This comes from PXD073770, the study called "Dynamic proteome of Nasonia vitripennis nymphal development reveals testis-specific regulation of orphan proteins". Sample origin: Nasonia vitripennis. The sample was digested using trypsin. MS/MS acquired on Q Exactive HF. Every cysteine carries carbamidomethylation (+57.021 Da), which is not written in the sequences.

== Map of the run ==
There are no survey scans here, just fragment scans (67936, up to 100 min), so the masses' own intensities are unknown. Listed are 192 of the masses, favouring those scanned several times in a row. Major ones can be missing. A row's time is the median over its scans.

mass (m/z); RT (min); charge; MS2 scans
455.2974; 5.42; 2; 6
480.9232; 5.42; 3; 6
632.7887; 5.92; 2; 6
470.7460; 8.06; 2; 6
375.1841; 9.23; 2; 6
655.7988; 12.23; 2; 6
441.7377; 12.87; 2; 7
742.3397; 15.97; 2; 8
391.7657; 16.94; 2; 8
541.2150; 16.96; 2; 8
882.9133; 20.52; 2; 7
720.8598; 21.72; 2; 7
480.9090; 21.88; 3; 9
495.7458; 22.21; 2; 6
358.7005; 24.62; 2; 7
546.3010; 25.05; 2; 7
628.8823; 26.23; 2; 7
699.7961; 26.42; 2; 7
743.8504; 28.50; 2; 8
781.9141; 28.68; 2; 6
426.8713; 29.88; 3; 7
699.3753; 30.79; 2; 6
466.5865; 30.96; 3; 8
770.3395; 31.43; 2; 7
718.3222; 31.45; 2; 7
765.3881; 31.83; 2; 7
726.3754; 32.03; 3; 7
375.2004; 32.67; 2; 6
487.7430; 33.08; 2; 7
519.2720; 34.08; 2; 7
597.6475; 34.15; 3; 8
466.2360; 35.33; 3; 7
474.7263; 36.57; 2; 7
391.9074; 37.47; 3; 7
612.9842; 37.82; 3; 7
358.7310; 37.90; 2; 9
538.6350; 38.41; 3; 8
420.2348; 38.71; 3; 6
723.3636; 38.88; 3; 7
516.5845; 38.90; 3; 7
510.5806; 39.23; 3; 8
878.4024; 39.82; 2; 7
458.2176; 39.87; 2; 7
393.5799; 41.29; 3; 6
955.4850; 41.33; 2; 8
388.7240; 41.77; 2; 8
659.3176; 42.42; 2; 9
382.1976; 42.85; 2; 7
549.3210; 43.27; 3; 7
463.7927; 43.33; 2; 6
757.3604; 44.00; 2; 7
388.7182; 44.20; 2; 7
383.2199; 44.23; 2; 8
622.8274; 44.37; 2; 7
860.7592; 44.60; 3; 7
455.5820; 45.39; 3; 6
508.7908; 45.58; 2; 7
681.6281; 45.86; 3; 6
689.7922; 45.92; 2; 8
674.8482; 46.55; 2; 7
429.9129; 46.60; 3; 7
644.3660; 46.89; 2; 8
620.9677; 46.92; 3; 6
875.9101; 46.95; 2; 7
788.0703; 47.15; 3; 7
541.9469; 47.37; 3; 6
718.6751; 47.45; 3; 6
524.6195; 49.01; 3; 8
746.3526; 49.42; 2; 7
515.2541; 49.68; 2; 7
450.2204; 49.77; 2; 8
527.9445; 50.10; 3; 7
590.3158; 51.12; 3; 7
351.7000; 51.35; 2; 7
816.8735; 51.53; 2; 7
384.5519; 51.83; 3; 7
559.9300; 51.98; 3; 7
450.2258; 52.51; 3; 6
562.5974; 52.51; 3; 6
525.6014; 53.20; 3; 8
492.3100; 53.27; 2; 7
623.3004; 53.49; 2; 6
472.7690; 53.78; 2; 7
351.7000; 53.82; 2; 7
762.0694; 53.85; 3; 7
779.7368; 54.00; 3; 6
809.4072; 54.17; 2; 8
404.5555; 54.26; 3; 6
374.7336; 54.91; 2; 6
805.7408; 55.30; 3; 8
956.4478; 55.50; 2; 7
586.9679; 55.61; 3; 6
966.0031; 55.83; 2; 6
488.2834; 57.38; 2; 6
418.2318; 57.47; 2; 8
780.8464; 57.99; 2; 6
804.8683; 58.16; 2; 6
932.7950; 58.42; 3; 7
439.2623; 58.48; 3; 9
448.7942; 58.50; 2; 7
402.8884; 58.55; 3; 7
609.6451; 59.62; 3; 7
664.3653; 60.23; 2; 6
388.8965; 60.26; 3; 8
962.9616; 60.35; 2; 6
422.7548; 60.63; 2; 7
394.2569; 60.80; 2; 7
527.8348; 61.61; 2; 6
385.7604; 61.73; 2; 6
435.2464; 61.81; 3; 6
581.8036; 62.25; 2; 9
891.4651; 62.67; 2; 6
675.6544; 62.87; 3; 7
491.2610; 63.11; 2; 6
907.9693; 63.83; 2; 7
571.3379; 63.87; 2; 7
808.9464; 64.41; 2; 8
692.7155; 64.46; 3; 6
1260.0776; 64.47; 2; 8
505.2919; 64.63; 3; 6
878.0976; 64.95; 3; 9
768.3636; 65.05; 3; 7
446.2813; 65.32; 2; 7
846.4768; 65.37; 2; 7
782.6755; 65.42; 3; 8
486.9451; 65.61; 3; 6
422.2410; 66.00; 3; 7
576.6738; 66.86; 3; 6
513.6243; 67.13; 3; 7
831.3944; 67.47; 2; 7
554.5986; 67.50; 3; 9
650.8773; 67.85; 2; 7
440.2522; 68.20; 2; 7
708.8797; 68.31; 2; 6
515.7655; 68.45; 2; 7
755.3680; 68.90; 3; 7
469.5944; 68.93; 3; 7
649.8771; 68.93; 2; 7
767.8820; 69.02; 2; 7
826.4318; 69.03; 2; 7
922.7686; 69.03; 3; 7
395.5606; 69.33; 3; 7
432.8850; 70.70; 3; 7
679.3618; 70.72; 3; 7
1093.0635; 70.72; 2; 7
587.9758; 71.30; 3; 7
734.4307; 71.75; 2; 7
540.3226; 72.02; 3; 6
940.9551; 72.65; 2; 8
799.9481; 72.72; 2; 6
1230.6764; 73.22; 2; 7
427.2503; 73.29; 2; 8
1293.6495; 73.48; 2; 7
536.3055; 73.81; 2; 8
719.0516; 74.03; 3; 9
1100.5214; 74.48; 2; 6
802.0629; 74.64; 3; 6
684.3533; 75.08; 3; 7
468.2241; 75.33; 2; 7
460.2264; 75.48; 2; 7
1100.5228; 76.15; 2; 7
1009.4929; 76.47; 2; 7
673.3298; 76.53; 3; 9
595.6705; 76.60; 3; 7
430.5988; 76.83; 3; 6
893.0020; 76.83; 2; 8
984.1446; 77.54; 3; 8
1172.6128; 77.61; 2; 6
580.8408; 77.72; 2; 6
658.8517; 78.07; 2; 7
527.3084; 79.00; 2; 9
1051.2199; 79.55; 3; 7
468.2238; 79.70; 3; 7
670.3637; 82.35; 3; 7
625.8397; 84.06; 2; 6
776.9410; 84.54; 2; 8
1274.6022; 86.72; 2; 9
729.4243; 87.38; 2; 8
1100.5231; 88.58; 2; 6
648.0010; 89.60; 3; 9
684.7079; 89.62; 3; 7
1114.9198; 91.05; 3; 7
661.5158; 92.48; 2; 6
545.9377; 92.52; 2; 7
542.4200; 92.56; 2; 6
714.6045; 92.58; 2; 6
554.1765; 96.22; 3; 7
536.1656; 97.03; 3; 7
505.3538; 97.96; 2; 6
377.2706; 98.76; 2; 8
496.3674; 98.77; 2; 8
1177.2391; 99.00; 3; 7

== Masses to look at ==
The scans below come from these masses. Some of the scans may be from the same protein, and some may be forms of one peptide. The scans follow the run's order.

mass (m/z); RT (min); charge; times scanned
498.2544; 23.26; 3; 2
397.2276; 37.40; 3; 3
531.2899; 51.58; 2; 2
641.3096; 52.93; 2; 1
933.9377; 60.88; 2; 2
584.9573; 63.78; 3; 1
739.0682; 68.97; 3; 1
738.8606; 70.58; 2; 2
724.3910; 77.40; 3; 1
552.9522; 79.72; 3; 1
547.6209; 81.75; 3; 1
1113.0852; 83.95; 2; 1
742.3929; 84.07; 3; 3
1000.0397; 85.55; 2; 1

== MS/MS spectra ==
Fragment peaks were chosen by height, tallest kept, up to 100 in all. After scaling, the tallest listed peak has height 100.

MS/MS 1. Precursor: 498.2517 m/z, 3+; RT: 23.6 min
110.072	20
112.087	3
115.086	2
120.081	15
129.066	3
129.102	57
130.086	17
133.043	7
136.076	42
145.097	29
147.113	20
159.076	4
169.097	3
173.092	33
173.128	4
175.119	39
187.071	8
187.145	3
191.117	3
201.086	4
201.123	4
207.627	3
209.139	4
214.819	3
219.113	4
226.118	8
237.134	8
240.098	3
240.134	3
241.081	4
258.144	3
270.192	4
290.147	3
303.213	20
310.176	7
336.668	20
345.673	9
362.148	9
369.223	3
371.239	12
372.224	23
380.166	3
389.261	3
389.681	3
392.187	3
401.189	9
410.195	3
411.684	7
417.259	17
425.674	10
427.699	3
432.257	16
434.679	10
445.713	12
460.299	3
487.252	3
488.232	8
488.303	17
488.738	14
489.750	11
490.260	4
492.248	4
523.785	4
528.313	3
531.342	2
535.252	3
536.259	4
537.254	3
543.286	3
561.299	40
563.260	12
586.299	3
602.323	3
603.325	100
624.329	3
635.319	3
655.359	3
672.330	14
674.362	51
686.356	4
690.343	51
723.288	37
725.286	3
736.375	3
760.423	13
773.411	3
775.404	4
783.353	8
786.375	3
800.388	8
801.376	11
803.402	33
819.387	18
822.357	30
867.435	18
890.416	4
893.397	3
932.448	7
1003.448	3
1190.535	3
Fragment ions:
175.12,y1
303.21,y2
432.26,y3
561.30,y4
690.34,y5
345.67,y5 2+
819.39,y6
410.20,y6 2+
890.42,y7
445.71,y7 2+
270.19,b2
417.26,b3
488.30,b4
603.33,b5
674.36,b6
803.40,b7
932.45,b8
1190.54,b10
207.63,y3-H2O 2+
543.29,y4-H2O
672.33,y5-H2O
336.67,y5-H2O 2+
801.38,y6-H2O
401.19,y6-H2O 2+
586.30,b5-NH3
786.38,b7-NH3
389.26,a3
460.30,a4
775.40,a7
492.25,p-H2O 3+
159.08,int AD-CO
173.09,int AE-CO
187.07,int AD
191.12,int FA-CO
201.09,int AE
219.11,int FA
240.13,int EK-H2O
258.14,int EK
112.09,imm(R-NH3)
120.08,imm(F)
Rank 1: RLFADAEEEEKR, secure, 99%
Source protein: Vesicle-fusing ATPase (A0A7M7QVM7)
Apparently also in the isolation window: LTRDEANYGVPQK [z=3] - y1 147.11, b3 371.24, y3 372.22, y5 528.31, b7 800.39

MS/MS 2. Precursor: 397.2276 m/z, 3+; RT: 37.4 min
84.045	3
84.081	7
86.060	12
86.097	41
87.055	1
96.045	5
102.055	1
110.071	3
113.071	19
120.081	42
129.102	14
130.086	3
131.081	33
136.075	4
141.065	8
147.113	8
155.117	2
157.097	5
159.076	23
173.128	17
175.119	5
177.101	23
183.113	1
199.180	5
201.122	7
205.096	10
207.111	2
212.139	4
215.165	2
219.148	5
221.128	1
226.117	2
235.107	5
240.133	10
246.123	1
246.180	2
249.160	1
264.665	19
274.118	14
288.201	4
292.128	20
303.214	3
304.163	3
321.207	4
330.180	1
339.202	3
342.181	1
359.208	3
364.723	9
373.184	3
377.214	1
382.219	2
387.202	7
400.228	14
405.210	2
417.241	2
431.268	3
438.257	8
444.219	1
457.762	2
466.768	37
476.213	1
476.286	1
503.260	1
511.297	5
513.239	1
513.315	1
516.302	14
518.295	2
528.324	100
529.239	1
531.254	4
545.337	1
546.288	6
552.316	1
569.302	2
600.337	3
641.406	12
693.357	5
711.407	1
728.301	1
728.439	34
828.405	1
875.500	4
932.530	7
Fragment ions:
147.11,y1
303.21,y2
431.27,y3
528.32,y4
264.67,y4 2+
641.41,y5
321.21,y5 2+
728.44,y6
364.72,y6 2+
875.50,y7
438.26,y7 2+
932.53,y8
466.77,y8 2+
516.30,y9 2+
159.08,b2
129.10,y1-H2O
130.09,y1-NH3
511.30,y4-NH3
711.41,y6-NH3
457.76,y8-H2O 2+
141.07,b2-H2O
240.13,b3-H2O
444.22,b5-H2O
531.25,b6-H2O
131.08,a2
157.10,int VG
173.13,int TV-CO
177.10,int GF-CO
183.11,int TV-H2O
201.12,int TV
205.10,int GF
207.11,int FS-CO
226.12,int PQ
235.11,int FS
274.12,int GFS-H2O
292.13,int GFS
304.16,int VGF
339.20,int LPQ
382.22,int PQR
405.21,int TVGF
84.05,imm(Q-NH3)
84.08,imm(K-NH3)
86.10,imm(L/I)
120.08,imm(F)
Rank 1: GTVGFSLPQRK, secure, 99%
Source protein: Vesicle-fusing ATPase (A0A7M7QVM7)

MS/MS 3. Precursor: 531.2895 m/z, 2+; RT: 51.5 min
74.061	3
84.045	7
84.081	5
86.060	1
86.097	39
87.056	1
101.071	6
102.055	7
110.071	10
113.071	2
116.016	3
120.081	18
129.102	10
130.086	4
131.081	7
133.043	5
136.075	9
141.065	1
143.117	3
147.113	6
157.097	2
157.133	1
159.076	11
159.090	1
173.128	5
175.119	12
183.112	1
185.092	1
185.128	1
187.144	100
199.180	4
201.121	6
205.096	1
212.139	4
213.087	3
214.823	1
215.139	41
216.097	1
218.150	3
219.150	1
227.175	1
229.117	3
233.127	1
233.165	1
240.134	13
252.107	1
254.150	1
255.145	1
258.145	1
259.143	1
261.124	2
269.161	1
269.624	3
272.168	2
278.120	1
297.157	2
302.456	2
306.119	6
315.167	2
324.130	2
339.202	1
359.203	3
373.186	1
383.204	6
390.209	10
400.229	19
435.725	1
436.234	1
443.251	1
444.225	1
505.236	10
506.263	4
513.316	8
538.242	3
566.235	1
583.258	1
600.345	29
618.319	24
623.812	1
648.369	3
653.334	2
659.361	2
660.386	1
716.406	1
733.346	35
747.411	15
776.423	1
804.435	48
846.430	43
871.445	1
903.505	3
Compared with scan 2, the neutral mass is about 128.10 Da lighter. Recurring here: that scan's b2. Moved by the same mass: that scan's y2 to 175.12 (y1 here), y4 to 400.23 (y3 here), y5 to 513.32 (y4 here), y6 to 600.35 (y5 here), y7 to 747.41 (y6 here).
Fragment ions:
175.12,y1
400.23,y3
513.32,y4
600.35,y5
747.41,y6
804.44,y7
903.51,y8
159.08,b2
258.15,b3
315.17,b4
383.20,y3-NH3
443.25,y8-H2O 2+
141.07,b2-H2O
240.13,b3-H2O
297.16,b4-H2O
444.23,b5-H2O
131.08,a2
339.20,int LPQ
74.06,imm(T)
84.05,imm(Q-NH3)
86.10,imm(L/I)
101.07,imm(Q)
120.08,imm(F)
Rank 1: GTVGFSLPQR, secure, 98%
Source protein: Vesicle-fusing ATPase (A0A7M7QVM7)

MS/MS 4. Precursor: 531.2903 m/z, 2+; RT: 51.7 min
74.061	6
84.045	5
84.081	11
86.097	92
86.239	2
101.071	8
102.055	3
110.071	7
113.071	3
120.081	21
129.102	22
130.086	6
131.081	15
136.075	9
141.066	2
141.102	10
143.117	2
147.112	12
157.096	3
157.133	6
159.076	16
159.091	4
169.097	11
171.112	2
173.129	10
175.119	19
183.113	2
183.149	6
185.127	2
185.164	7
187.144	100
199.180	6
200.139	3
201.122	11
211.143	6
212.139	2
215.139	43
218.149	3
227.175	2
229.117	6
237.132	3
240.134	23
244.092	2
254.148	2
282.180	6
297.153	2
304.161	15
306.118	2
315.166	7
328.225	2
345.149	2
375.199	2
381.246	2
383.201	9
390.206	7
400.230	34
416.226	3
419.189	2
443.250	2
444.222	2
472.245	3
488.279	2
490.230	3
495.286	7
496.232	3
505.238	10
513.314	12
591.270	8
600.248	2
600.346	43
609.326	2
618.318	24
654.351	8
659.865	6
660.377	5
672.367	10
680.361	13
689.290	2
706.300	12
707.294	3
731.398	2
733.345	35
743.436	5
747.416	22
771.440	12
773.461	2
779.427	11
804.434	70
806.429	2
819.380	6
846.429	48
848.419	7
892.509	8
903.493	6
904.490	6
The same precursor as scan 3 and at about the same time. Recurring here: that scan's b2, b4, y1, y3, y4, y5, y6 and y7.
Fragment ions:
175.12,y1
400.23,y3
513.31,y4
600.35,y5
747.42,y6
804.43,y7
159.08,b2
315.17,b4
383.20,y3-NH3
443.25,y8-H2O 2+
141.07,b2-H2O
240.13,b3-H2O
297.15,b4-H2O
444.22,b5-H2O
131.08,a2
74.06,imm(T)
84.05,imm(Q-NH3)
86.10,imm(L/I)
101.07,imm(Q)
120.08,imm(F)
Rank 1: GTVGFSLPQR, secure, 99%
Source protein: Vesicle-fusing ATPase (A0A7M7QVM7)

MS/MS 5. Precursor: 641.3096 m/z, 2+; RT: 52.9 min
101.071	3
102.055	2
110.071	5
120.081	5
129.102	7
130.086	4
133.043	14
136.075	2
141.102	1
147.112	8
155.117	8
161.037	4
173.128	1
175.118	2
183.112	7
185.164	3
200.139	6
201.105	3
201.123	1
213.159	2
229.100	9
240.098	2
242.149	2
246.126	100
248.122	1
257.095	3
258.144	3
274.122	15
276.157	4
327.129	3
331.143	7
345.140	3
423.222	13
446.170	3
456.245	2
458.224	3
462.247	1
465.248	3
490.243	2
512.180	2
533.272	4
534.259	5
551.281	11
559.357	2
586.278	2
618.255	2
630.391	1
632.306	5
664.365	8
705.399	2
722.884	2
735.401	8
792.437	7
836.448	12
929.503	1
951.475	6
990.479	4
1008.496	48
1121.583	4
Fragment ions:
147.11,y1
276.16,y2
423.22,y3
551.28,y4
664.37,y5
735.40,y6
836.45,y7
951.48,y8
1008.50,y9
1121.58,y10
274.12,b2
331.14,b3
446.17,b4
618.26,b6
129.10,y1-H2O
130.09,y1-NH3
258.14,y2-H2O
533.27,y4-H2O
534.26,y4-NH3
990.48,y9-H2O
133.04,a1
246.13,a2
632.31,p-H2O 2+
242.15,int IQ
345.14,int GDTA
101.07,imm(Q)
102.06,imm(E)
120.08,imm(F)
Rank 1: CLGDTAIQFEK, secure, 99%
Source protein: Vesicle-fusing ATPase (A0A7M7QVM7)

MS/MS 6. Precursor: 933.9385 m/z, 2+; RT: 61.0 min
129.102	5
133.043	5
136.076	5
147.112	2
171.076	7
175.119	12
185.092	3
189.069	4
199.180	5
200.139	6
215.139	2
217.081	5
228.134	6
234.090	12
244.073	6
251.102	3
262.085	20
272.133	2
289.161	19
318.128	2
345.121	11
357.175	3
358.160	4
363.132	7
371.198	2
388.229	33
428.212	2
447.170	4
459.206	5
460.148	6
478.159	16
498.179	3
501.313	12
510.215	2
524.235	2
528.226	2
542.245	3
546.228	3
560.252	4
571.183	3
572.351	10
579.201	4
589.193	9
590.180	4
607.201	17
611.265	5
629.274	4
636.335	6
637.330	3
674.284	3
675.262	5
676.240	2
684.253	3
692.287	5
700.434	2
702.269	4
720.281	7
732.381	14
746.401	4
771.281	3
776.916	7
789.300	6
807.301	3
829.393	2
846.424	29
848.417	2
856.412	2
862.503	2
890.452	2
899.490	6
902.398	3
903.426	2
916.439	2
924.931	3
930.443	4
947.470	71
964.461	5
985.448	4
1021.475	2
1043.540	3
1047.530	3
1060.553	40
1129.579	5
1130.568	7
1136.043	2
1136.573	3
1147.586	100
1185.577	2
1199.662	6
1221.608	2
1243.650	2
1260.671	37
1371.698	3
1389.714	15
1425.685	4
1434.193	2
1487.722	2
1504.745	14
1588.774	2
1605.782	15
Fragment ions:
175.12,y1
289.16,y2
388.23,y3
501.31,y4
572.35,y5
732.38,y6
846.42,y7
947.47,y8
1060.55,y9
1147.59,y10
1260.67,y11
1389.71,y12
1504.75,y13
1605.78,y14
262.09,b2
363.13,b3
478.16,b4
607.20,b5
720.28,b6
272.13,y2-NH3
371.20,y3-NH3
829.39,y7-NH3
930.44,y8-NH3
1129.58,y10-H2O
1130.57,y10-NH3
1243.65,y11-NH3
1371.70,y12-H2O
1487.72,y13-NH3
1588.77,y14-NH3
244.07,b2-H2O
345.12,b3-H2O
460.15,b4-H2O
589.19,b5-H2O
702.27,b6-H2O
789.30,b7-H2O
902.40,b8-H2O
133.04,a1
234.09,a2
692.29,a6
924.93,p-H2O 2+
215.14,int LT
217.08,int TD
318.13,int TTD
358.16,int DEL
447.17,int TTDE
459.21,int TDEL
Rank 1: CTTDELSLTNCAIVNR, secure, 99%
Source protein: Vesicle-fusing ATPase (A0A7M7QVM7)

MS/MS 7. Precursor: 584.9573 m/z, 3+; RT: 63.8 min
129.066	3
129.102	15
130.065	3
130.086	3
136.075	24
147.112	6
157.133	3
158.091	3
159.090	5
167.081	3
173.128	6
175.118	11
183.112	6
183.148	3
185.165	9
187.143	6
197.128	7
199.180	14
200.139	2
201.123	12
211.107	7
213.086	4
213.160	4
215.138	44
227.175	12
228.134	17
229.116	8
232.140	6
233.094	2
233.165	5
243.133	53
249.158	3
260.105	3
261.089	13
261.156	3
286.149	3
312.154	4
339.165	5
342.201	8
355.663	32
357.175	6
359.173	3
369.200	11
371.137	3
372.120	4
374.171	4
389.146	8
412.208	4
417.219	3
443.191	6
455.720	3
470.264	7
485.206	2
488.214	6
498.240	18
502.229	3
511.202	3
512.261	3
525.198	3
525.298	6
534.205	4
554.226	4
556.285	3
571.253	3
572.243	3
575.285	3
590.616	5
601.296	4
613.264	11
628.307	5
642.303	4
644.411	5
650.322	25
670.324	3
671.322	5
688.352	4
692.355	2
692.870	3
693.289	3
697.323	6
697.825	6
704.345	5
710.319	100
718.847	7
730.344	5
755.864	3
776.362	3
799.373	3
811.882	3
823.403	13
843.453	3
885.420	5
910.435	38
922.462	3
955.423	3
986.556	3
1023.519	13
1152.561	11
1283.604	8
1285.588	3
Fragment ions:
175.12,y1
232.14,y2
369.20,y3
498.24,y4
613.26,y5
710.32,y6
355.66,y6 2+
823.40,y7
412.21,y7 2+
910.44,y8
455.72,y8 2+
1023.52,y9
512.26,y9 2+
1152.56,y10
1283.60,y11
642.30,y11 2+
755.86,y13 2+
243.13,b2
342.20,b3
470.26,b4
601.30,b5
730.34,b6
158.09,y1-NH3
693.29,y6-NH3
697.32,y12-H2O 2+
697.83,y12-NH3 2+
811.88,y14-NH3 2+
215.14,a2
173.13,int IS-CO
183.11,int IS-H2O
200.14,int VQ-CO
201.12,int IS
211.11,int EV-H2O
213.09,int PD
228.13,int VQ
229.12,int EV
233.09,int ME-CO
260.11,int QM
261.09,int ME
339.17,int EVQ-H2O
357.18,int EVQ
359.17,int VQM
371.14,int QME-H2O
374.17,int MEI
389.15,int QME
488.21,int EVQM
502.23,int QMEI
Rank 1: LEVQMEISLPDEHGR, secure, 99%
Source protein: Vesicle-fusing ATPase (A0A7M7QVM7)

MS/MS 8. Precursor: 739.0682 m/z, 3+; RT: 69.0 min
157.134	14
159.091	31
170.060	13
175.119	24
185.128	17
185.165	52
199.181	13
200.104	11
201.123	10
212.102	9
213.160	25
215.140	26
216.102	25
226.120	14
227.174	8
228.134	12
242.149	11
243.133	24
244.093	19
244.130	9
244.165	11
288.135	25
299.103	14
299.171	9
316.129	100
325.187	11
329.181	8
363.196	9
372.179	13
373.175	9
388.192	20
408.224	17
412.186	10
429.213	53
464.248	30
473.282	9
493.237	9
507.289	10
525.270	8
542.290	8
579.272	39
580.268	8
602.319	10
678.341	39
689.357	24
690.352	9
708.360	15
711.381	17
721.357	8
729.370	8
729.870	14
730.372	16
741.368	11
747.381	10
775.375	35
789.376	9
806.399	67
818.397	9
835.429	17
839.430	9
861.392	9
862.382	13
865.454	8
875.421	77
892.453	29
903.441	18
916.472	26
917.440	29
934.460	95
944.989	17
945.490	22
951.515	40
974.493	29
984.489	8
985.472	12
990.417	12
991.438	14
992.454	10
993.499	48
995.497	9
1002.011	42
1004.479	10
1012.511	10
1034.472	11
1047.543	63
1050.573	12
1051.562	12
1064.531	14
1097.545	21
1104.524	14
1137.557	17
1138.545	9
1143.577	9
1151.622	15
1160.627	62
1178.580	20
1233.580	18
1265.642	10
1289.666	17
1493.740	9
Fragment ions:
175.12,y1
473.28,y4
602.32,y5
689.36,y6
818.40,y7
875.42,y8
974.49,y9
1137.56,y10
1265.64,y11
1493.74,y13
747.38,y13 2+
916.47,y16 2+
944.99,y17 2+
1002.01,y18 2+
213.16,b2
429.21,y8-H2O 2+
993.50,y18-NH3 2+
464.25,b5-NH3
1012.51,b19-NH3 2+
185.17,a2
299.17,int ANI
945.49,y17 2+ iso1
Rank 1: IVNGPQILDKYVGESEANIR, probable, 90%
Source protein: Vesicle-fusing ATPase (A0A7M7QVM7)
Apparently also in the isolation window: WELLQQVDTSTR [z=2] - b2 316.13, y3 363.20, y5 579.27, y6 678.34, y7 806.40, y8 934.46, y9 1047.54, y10 1160.63, y11 1289.67

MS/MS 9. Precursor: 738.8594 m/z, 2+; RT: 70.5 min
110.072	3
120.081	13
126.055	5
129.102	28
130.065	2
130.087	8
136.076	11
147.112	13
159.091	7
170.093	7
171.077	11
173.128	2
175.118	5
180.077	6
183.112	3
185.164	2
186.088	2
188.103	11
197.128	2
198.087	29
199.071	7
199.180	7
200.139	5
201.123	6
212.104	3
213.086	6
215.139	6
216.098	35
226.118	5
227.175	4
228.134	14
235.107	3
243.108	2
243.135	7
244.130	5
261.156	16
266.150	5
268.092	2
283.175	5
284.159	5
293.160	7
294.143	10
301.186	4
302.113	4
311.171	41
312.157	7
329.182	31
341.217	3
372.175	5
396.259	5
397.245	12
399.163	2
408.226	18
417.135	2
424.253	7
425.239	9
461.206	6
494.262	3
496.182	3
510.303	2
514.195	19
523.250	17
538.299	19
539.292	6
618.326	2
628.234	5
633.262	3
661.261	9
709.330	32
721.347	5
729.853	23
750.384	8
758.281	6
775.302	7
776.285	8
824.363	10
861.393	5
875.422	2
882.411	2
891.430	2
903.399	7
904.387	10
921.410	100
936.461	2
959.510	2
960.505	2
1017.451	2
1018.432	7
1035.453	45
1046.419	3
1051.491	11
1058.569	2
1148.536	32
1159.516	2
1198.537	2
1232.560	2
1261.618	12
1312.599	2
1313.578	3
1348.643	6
Fragment ions:
147.11,y1
261.16,y2
408.23,y3
523.25,y4
709.33,y5
824.36,y6
921.41,y7
461.21,y7 2+
1035.45,y8
1148.54,y9
1261.62,y10
1348.64,y11
216.10,b2
329.18,b3
129.10,y1-H2O
130.09,y1-NH3
244.13,y2-NH3
903.40,y7-H2O
904.39,y7-NH3
1018.43,y8-NH3
198.09,b2-H2O
199.07,b2-NH3
311.17,b3-H2O
312.16,b3-NH3
424.25,b4-H2O
425.24,b4-NH3
538.30,b5-H2O
750.38,b7-H2O
936.46,b8-H2O
1051.49,b9-H2O
1312.60,b11-H2O
1313.58,b11-NH3
188.10,a2
301.19,a3
729.85,p-H2O 2+
173.13,int SI-CO
183.11,int SI-H2O
199.18,int II-CO
200.14,int IN-CO
201.12,int SI
212.10,int NP
213.09,int PD
227.18,int II
228.13,int IN
302.11,int DW
341.22,int IIN
399.16,int PDW
514.20,int PDWD
661.26,int PDWDF
775.30,int PDWDFN
120.08,imm(F)
159.09,imm(W)
Rank 1: QSIINPDWDFNK, secure, 99%
Source protein: Vesicle-fusing ATPase (A0A7M7QVM7)

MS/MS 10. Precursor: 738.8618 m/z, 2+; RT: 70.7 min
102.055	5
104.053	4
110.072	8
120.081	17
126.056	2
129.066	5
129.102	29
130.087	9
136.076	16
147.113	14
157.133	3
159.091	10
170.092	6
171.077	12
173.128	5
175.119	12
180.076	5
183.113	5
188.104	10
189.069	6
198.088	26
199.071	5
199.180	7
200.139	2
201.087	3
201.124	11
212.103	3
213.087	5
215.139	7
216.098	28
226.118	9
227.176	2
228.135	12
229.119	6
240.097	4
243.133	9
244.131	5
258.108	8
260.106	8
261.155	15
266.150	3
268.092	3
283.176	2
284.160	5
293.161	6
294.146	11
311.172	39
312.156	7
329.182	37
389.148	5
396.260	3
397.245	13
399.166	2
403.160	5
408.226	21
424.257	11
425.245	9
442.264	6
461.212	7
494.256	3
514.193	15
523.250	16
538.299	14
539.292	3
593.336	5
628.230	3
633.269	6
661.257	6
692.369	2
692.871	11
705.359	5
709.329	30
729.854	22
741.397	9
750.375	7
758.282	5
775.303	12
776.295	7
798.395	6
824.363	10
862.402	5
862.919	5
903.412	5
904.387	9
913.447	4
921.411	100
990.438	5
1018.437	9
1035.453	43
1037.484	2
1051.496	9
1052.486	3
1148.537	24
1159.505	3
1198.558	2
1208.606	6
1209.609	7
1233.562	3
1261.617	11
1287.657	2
The same precursor as scan 9 and at about the same time. The peaks in common include scan 9's y4, y5, y6, y7, y7 2+, y8, y9 and y10.
Fragment ions:
147.11,y1
261.16,y2
408.23,y3
523.25,y4
709.33,y5
824.36,y6
921.41,y7
461.21,y7 2+
1035.45,y8
1148.54,y9
1261.62,y10
216.10,b2
329.18,b3
442.26,b4
129.10,y1-H2O
130.09,y1-NH3
244.13,y2-NH3
904.39,y7-NH3
198.09,b2-H2O
199.07,b2-NH3
311.17,b3-H2O
312.16,b3-NH3
424.26,b4-H2O
538.30,b5-H2O
750.38,b7-H2O
1198.56,b10-H2O
188.10,a2
729.85,p-H2O 2+
173.13,int SI-CO
183.11,int SI-H2O
199.18,int II-CO
200.14,int IN-CO
201.12,int SI
212.10,int NP
213.09,int PD
227.18,int II
228.14,int IN
399.17,int PDW
514.19,int PDWD
661.26,int PDWDF
775.30,int PDWDFN
120.08,imm(F)
159.09,imm(W)
Rank 1: QSIINPDWDFNK, secure, 99%
Source protein: Vesicle-fusing ATPase (A0A7M7QVM7)
Apparently also in the isolation window: MGAEVEADSLGDEWKGYVVR [z=3] - y1 175.12, b2 189.07, b3 260.11, b4 389.15, y5 593.34, y10 1208.61

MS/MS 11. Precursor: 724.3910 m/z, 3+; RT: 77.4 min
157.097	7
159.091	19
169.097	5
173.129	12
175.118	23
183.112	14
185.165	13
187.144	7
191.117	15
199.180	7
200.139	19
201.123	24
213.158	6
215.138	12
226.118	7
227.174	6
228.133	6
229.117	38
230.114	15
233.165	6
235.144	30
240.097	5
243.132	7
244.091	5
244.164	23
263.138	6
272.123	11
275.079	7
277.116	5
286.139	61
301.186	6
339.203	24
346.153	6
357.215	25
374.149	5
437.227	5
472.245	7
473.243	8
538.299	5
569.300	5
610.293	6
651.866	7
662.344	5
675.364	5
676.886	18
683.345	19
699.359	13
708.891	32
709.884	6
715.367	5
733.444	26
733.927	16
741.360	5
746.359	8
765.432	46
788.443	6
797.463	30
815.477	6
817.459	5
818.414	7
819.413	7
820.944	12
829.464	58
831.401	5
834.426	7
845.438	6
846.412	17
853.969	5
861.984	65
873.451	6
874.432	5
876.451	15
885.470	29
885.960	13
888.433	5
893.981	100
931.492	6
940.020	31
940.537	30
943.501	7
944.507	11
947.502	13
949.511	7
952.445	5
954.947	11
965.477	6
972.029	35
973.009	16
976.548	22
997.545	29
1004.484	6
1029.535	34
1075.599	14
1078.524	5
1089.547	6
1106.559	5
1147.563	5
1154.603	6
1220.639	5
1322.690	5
Fragment ions:
175.12,y1
1075.60,y9
538.30,y9 2+
651.87,y11 2+
708.89,y12 2+
765.43,y13 2+
829.46,y14 2+
893.98,y15 2+
943.50,y16 2+
972.03,y17 2+
1029.54,y18 2+
229.12,b2
286.14,b3
845.44,y7-H2O
846.41,y7-NH3
944.51,y8-H2O
473.24,y8-NH3 2+
676.89,y12-CH4SO 2+
797.46,y14-CH4SO 2+
820.94,y14-NH3 2+
861.98,y15-CH4SO 2+
885.47,y15-NH3 2+
940.02,y17-CH4SO 2+
997.55,y18-CH4SO 2+
965.48,b9-H2O
201.12,a2
272.12,int DGV
Rank 1: IDGVEQLNNILVIGM[Oxidation]TNRR, secure, 99%
Source protein: Vesicle-fusing ATPase (A0A7M7QVM7)

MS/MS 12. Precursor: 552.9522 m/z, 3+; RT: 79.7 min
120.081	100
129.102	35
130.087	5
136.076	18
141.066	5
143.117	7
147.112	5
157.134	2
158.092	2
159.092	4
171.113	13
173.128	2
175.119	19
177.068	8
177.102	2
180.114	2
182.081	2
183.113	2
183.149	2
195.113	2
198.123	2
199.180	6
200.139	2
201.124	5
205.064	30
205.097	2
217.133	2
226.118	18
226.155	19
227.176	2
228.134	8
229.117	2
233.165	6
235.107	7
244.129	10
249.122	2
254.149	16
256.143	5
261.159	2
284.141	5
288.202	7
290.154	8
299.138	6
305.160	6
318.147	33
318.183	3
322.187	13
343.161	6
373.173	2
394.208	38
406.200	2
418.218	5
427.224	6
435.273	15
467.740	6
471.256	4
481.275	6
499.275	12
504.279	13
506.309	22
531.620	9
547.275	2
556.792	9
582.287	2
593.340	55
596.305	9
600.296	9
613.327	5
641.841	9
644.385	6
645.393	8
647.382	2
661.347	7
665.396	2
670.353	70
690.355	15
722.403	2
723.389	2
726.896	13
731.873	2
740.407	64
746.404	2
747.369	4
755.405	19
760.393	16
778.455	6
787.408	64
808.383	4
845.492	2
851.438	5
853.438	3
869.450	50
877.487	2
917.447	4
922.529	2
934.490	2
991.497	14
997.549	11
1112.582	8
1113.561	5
Fragment ions:
175.12,y1
322.19,y2
435.27,y3
506.31,y4
593.34,y5
740.41,y6
869.45,y7
997.55,y8
499.28,y8 2+
1112.58,y9
556.79,y9 2+
613.33,y10 2+
641.84,y11 2+
670.35,y12 2+
726.90,y13 2+
755.41,y14 2+
205.06,b2
318.15,b3
917.45,b9
158.09,y1-NH3
305.16,y2-NH3
722.40,y6-H2O
723.39,y6-NH3
851.44,y7-H2O
661.35,y12-H2O 2+
746.40,y14-H2O 2+
141.07,b2-CH4SO
254.15,b3-CH4SO
481.28,b6-CH4SO
596.31,b7-CH4SO
853.44,b9-CH4SO
177.07,a2
290.15,a3
531.62,p-CH4SO 3+
547.28,p-NH3 3+
143.12,int GI-CO
171.11,int GI
201.12,int LD-CO
228.13,int GIG
229.12,int LD
233.17,int IF-CO
235.11,int FS
244.13,int DK
261.16,int IF
343.16,int GGLD
373.17,int DKE
120.08,imm(F)
Rank 1: M[Oxidation]GIGGLDKEFSAIFR, secure, 99%
Source protein: Vesicle-fusing ATPase (A0A7M7QVM7)

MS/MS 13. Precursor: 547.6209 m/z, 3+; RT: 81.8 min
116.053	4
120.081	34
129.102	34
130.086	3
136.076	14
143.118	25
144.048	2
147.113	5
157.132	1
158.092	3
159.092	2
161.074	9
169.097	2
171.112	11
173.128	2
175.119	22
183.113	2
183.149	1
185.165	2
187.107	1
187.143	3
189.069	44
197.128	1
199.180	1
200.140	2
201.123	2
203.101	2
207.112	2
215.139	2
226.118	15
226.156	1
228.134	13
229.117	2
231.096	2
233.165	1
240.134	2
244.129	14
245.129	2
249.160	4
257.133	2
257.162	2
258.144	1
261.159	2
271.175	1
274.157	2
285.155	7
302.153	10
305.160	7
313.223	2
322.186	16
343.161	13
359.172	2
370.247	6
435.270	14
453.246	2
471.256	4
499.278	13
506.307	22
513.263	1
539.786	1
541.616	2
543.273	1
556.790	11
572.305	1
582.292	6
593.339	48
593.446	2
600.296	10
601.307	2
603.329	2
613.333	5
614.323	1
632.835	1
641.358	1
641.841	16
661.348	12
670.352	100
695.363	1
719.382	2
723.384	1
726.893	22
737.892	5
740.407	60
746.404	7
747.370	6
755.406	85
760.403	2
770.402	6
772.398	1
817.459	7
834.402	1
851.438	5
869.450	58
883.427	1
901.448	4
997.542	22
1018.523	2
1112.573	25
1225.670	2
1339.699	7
Relative to scan 12, this peptide measures about 15.99 Da lighter. The peaks in common include that scan's y8 2+, y9, y9 2+, y10 2+, y11 2+, y12 2+, y13 2+ and y14 2+. Shifted by that mass: that scan's b2 to 189.07, b3 to 302.15, b9 to 901.45.
Fragment ions:
175.12,y1
322.19,y2
435.27,y3
506.31,y4
593.34,y5
740.41,y6
869.45,y7
997.54,y8
499.28,y8 2+
1112.57,y9
556.79,y9 2+
613.33,y10 2+
641.84,y11 2+
1339.70,y12
670.35,y12 2+
726.89,y13 2+
755.41,y14 2+
189.07,b2
302.15,b3
359.17,b4
772.40,b8
901.45,b9
158.09,y1-NH3
305.16,y2-NH3
723.38,y6-NH3
851.44,y7-H2O
632.84,y11-H2O 2+
661.35,y12-H2O 2+
746.40,y14-H2O 2+
883.43,b9-H2O
161.07,a2
274.16,a3
541.62,p-H2O 3+
143.12,int GI-CO
171.11,int GI
201.12,int LD-CO
228.13,int GIG
229.12,int LD
233.17,int IF-CO
240.13,int KE-H2O
244.13,int DK
258.14,int KE
261.16,int IF
285.16,int GIGG
343.16,int GGLD
120.08,imm(F)
Rank 1: MGIGGLDKEFSAIFR, secure, 99%
Source protein: Vesicle-fusing ATPase (A0A7M7QVM7)

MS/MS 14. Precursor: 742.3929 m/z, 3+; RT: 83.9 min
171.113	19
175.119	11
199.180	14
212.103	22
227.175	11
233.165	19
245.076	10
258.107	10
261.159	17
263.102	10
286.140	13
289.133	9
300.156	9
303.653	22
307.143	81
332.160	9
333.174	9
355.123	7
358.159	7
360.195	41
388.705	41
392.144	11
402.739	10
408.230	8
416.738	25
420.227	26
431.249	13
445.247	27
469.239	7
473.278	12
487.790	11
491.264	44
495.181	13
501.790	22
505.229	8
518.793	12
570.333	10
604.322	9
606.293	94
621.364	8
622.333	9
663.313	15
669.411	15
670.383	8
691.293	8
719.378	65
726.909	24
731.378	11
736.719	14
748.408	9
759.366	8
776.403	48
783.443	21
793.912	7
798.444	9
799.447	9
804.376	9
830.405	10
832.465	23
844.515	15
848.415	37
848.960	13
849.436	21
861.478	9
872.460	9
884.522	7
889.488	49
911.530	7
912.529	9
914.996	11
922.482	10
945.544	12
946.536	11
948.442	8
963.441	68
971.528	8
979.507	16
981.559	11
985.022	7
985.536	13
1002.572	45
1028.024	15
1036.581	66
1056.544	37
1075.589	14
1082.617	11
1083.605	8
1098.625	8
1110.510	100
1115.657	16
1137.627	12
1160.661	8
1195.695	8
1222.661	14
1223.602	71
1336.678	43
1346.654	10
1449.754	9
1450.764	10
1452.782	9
Fragment ions:
307.14,y2
420.23,y3
491.26,y4
606.29,y5
303.65,y5 2+
719.38,y6
360.20,y6 2+
848.42,y7
963.44,y8
1110.51,y9
1223.60,y10
1336.68,y11
1449.75,y12
793.91,y13 2+
922.48,y16 2+
979.51,y17 2+
1028.02,y18 2+
1056.54,y19 2+
171.11,b2
469.24,b5
776.40,b8
388.71,b8 2+
889.49,b9
445.25,b9 2+
1002.57,b10
501.79,b10 2+
1115.66,b11
289.13,y2-H2O
830.41,y7-H2O
872.46,b9-NH3
985.54,b10-NH3
1098.63,b11-NH3
748.41,a8
736.72,p-NH3 3+
199.18,int II-CO
212.10,int PN
227.18,int II
233.17,int IF-CO
245.08,int DE
261.16,int IF
263.10,int FD
300.16,int IDA
358.16,int DEI
392.14,int FDE
505.23,int IFDE
1450.76,y12 iso1
Rank 1: LGPNSGLHIIIFDEIDAICK, secure, 99%
Source protein: Vesicle-fusing ATPase (A0A7M7QVM7)

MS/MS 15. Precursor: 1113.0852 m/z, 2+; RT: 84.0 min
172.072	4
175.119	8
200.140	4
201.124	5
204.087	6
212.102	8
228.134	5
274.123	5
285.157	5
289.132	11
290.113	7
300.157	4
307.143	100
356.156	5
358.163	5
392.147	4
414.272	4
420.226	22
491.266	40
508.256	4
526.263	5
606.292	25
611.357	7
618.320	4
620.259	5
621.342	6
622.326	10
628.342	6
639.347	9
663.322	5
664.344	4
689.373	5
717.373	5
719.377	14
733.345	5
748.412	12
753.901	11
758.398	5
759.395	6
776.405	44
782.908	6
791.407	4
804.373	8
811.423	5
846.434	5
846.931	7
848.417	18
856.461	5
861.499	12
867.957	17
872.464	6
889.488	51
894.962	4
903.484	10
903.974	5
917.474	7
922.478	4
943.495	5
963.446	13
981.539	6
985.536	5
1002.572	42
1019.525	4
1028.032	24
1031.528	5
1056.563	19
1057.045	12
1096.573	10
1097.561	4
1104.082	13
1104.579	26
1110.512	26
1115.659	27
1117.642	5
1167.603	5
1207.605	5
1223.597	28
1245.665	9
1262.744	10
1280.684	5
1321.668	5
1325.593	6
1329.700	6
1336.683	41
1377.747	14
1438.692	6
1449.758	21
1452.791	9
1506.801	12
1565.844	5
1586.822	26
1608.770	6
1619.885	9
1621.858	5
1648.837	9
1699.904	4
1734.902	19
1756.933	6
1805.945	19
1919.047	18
The same neutral mass as scan 14, in a different charge state and at about the same time. The peaks in common include scan 14's y7, y8, y9, y10, y11, y12, y16 2+ and y18 2+.
Fragment ions:
307.14,y2
420.23,y3
491.27,y4
606.29,y5
719.38,y6
848.42,y7
963.45,y8
1110.51,y9
1223.60,y10
1336.68,y11
1449.76,y12
1586.82,y13
1699.90,y14
1756.93,y15
922.48,y16 2+
1028.03,y18 2+
526.26,b6
639.35,b7
776.41,b8
889.49,b9
1002.57,b10
1115.66,b11
1377.75,b13
689.37,b13 2+
1506.80,b14
753.90,b14 2+
1619.89,b15
1734.90,b16
867.96,b16 2+
1805.95,b17
903.48,b17 2+
1919.05,b18
289.13,y2-H2O
290.11,y2-NH3
1019.53,y18-NH3 2+
508.26,b6-H2O
621.34,b7-H2O
622.33,b7-NH3
758.40,b8-H2O
872.46,b9-NH3
985.54,b10-NH3
894.96,b17-NH3 2+
1031.53,b19-NH3 2+
748.41,a8
861.50,a9
1104.08,p-H2O 2+
1104.58,p-NH3 2+
212.10,int PN
274.12,int IC
300.16,int IDA
356.16,int GPNS
358.16,int DEI
392.15,int FDE
Rank 1: LGPNSGLHIIIFDEIDAICK, secure, 99%
Source protein: Vesicle-fusing ATPase (A0A7M7QVM7)

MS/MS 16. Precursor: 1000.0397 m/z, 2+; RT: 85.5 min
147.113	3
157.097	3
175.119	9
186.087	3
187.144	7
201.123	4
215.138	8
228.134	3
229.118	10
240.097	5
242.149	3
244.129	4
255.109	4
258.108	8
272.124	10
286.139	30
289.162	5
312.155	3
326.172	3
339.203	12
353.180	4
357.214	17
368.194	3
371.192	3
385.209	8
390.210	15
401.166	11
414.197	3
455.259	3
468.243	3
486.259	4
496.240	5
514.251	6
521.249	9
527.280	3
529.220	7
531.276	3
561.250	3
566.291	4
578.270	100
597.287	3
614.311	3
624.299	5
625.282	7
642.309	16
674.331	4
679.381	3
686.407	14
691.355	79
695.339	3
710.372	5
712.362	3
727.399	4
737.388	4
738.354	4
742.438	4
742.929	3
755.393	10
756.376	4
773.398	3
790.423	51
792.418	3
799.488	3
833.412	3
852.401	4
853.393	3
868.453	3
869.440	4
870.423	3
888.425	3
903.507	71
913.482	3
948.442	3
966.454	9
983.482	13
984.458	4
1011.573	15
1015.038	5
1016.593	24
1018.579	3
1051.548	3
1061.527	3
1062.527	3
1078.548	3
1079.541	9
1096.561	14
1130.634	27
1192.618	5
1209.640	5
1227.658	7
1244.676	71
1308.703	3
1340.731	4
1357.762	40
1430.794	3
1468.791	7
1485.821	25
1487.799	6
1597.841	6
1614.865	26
Against scan 11, the neutral mass is about 172.09 Da lighter. Shared peaks include scan 11's b2, b3 and y1. Moved by the same mass, divided by the ion's charge: scan 11's y9 to 903.51 (y8 here), y13 2+ to 679.38 (y12 2+ here).
Fragment ions:
175.12,y1
289.16,y2
390.21,y3
521.25,y4
578.27,y5
691.36,y6
790.42,y7
903.51,y8
1016.59,y9
1130.63,y10
1244.68,y11
1357.76,y12
679.38,y12 2+
1485.82,y13
1614.87,y14
229.12,b2
286.14,b3
385.21,b4
514.25,b5
642.31,b6
755.39,b7
869.44,b8
983.48,b9
1096.56,b10
1209.64,b11
1308.70,b12
561.25,y5-NH3
674.33,y6-NH3
773.40,y7-NH3
1227.66,y11-NH3
1340.73,y12-NH3
1468.79,y13-NH3
1597.84,y14-NH3
496.24,b5-H2O
624.30,b6-H2O
625.28,b6-NH3
737.39,b7-H2O
852.40,b8-NH3
966.45,b9-NH3
1078.55,b10-H2O
1079.54,b10-NH3
1192.62,b11-NH3
201.12,a2
357.21,a4
486.26,a5
614.31,a6
727.40,a7
157.10,int GV
228.13,int LN
240.10,int EQ-H2O
242.15,int QL
258.11,int EQ
272.12,int DGV
353.18,int EQL-H2O
371.19,int EQL
401.17,int DGVE
414.20,int GVEQ
455.26,int LNNI
Rank 1: IDGVEQLNNILVIGMTNR, secure, 99%
Source protein: Vesicle-fusing ATPase (A0A7M7QVM7)

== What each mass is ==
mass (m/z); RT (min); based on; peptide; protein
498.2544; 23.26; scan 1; RLFADAEEEEKR; Vesicle-fusing ATPase (A0A7M7QVM7)
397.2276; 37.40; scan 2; GTVGFSLPQRK; Vesicle-fusing ATPase (A0A7M7QVM7)
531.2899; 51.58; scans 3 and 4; GTVGFSLPQR; Vesicle-fusing ATPase (A0A7M7QVM7)
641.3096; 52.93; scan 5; CLGDTAIQFEK; Vesicle-fusing ATPase (A0A7M7QVM7)
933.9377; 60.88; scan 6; CTTDELSLTNCAIVNR; Vesicle-fusing ATPase (A0A7M7QVM7)
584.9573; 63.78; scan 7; LEVQMEISLPDEHGR; Vesicle-fusing ATPase (A0A7M7QVM7)
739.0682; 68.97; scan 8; IVNGPQILDKYVGESEANIR; Vesicle-fusing ATPase (A0A7M7QVM7)
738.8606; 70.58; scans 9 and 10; QSIINPDWDFNK; Vesicle-fusing ATPase (A0A7M7QVM7)
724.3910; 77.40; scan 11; IDGVEQLNNILVIGM[Oxidation]TNRR; Vesicle-fusing ATPase (A0A7M7QVM7)
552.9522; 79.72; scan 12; M[Oxidation]GIGGLDKEFSAIFR; Vesicle-fusing ATPase (A0A7M7QVM7)
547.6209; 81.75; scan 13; MGIGGLDKEFSAIFR; Vesicle-fusing ATPase (A0A7M7QVM7)
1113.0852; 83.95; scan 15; LGPNSGLHIIIFDEIDAICK; Vesicle-fusing ATPase (A0A7M7QVM7)
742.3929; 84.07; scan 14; LGPNSGLHIIIFDEIDAICK; Vesicle-fusing ATPase (A0A7M7QVM7)
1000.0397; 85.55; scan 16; IDGVEQLNNILVIGMTNR; Vesicle-fusing ATPase (A0A7M7QVM7)

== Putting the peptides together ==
- Scans 1, 2, 3, 4, 5, 6, 7, 8, 9, 10, 11, 12, 13, 14, 15 and 16: 12 peptides of Vesicle-fusing ATPase (A0A7M7QVM7). These scans cover residues 11-26, 60-70, 181-191, 210-236, 288-339, 362-380 and 393-407 of its 744 residues.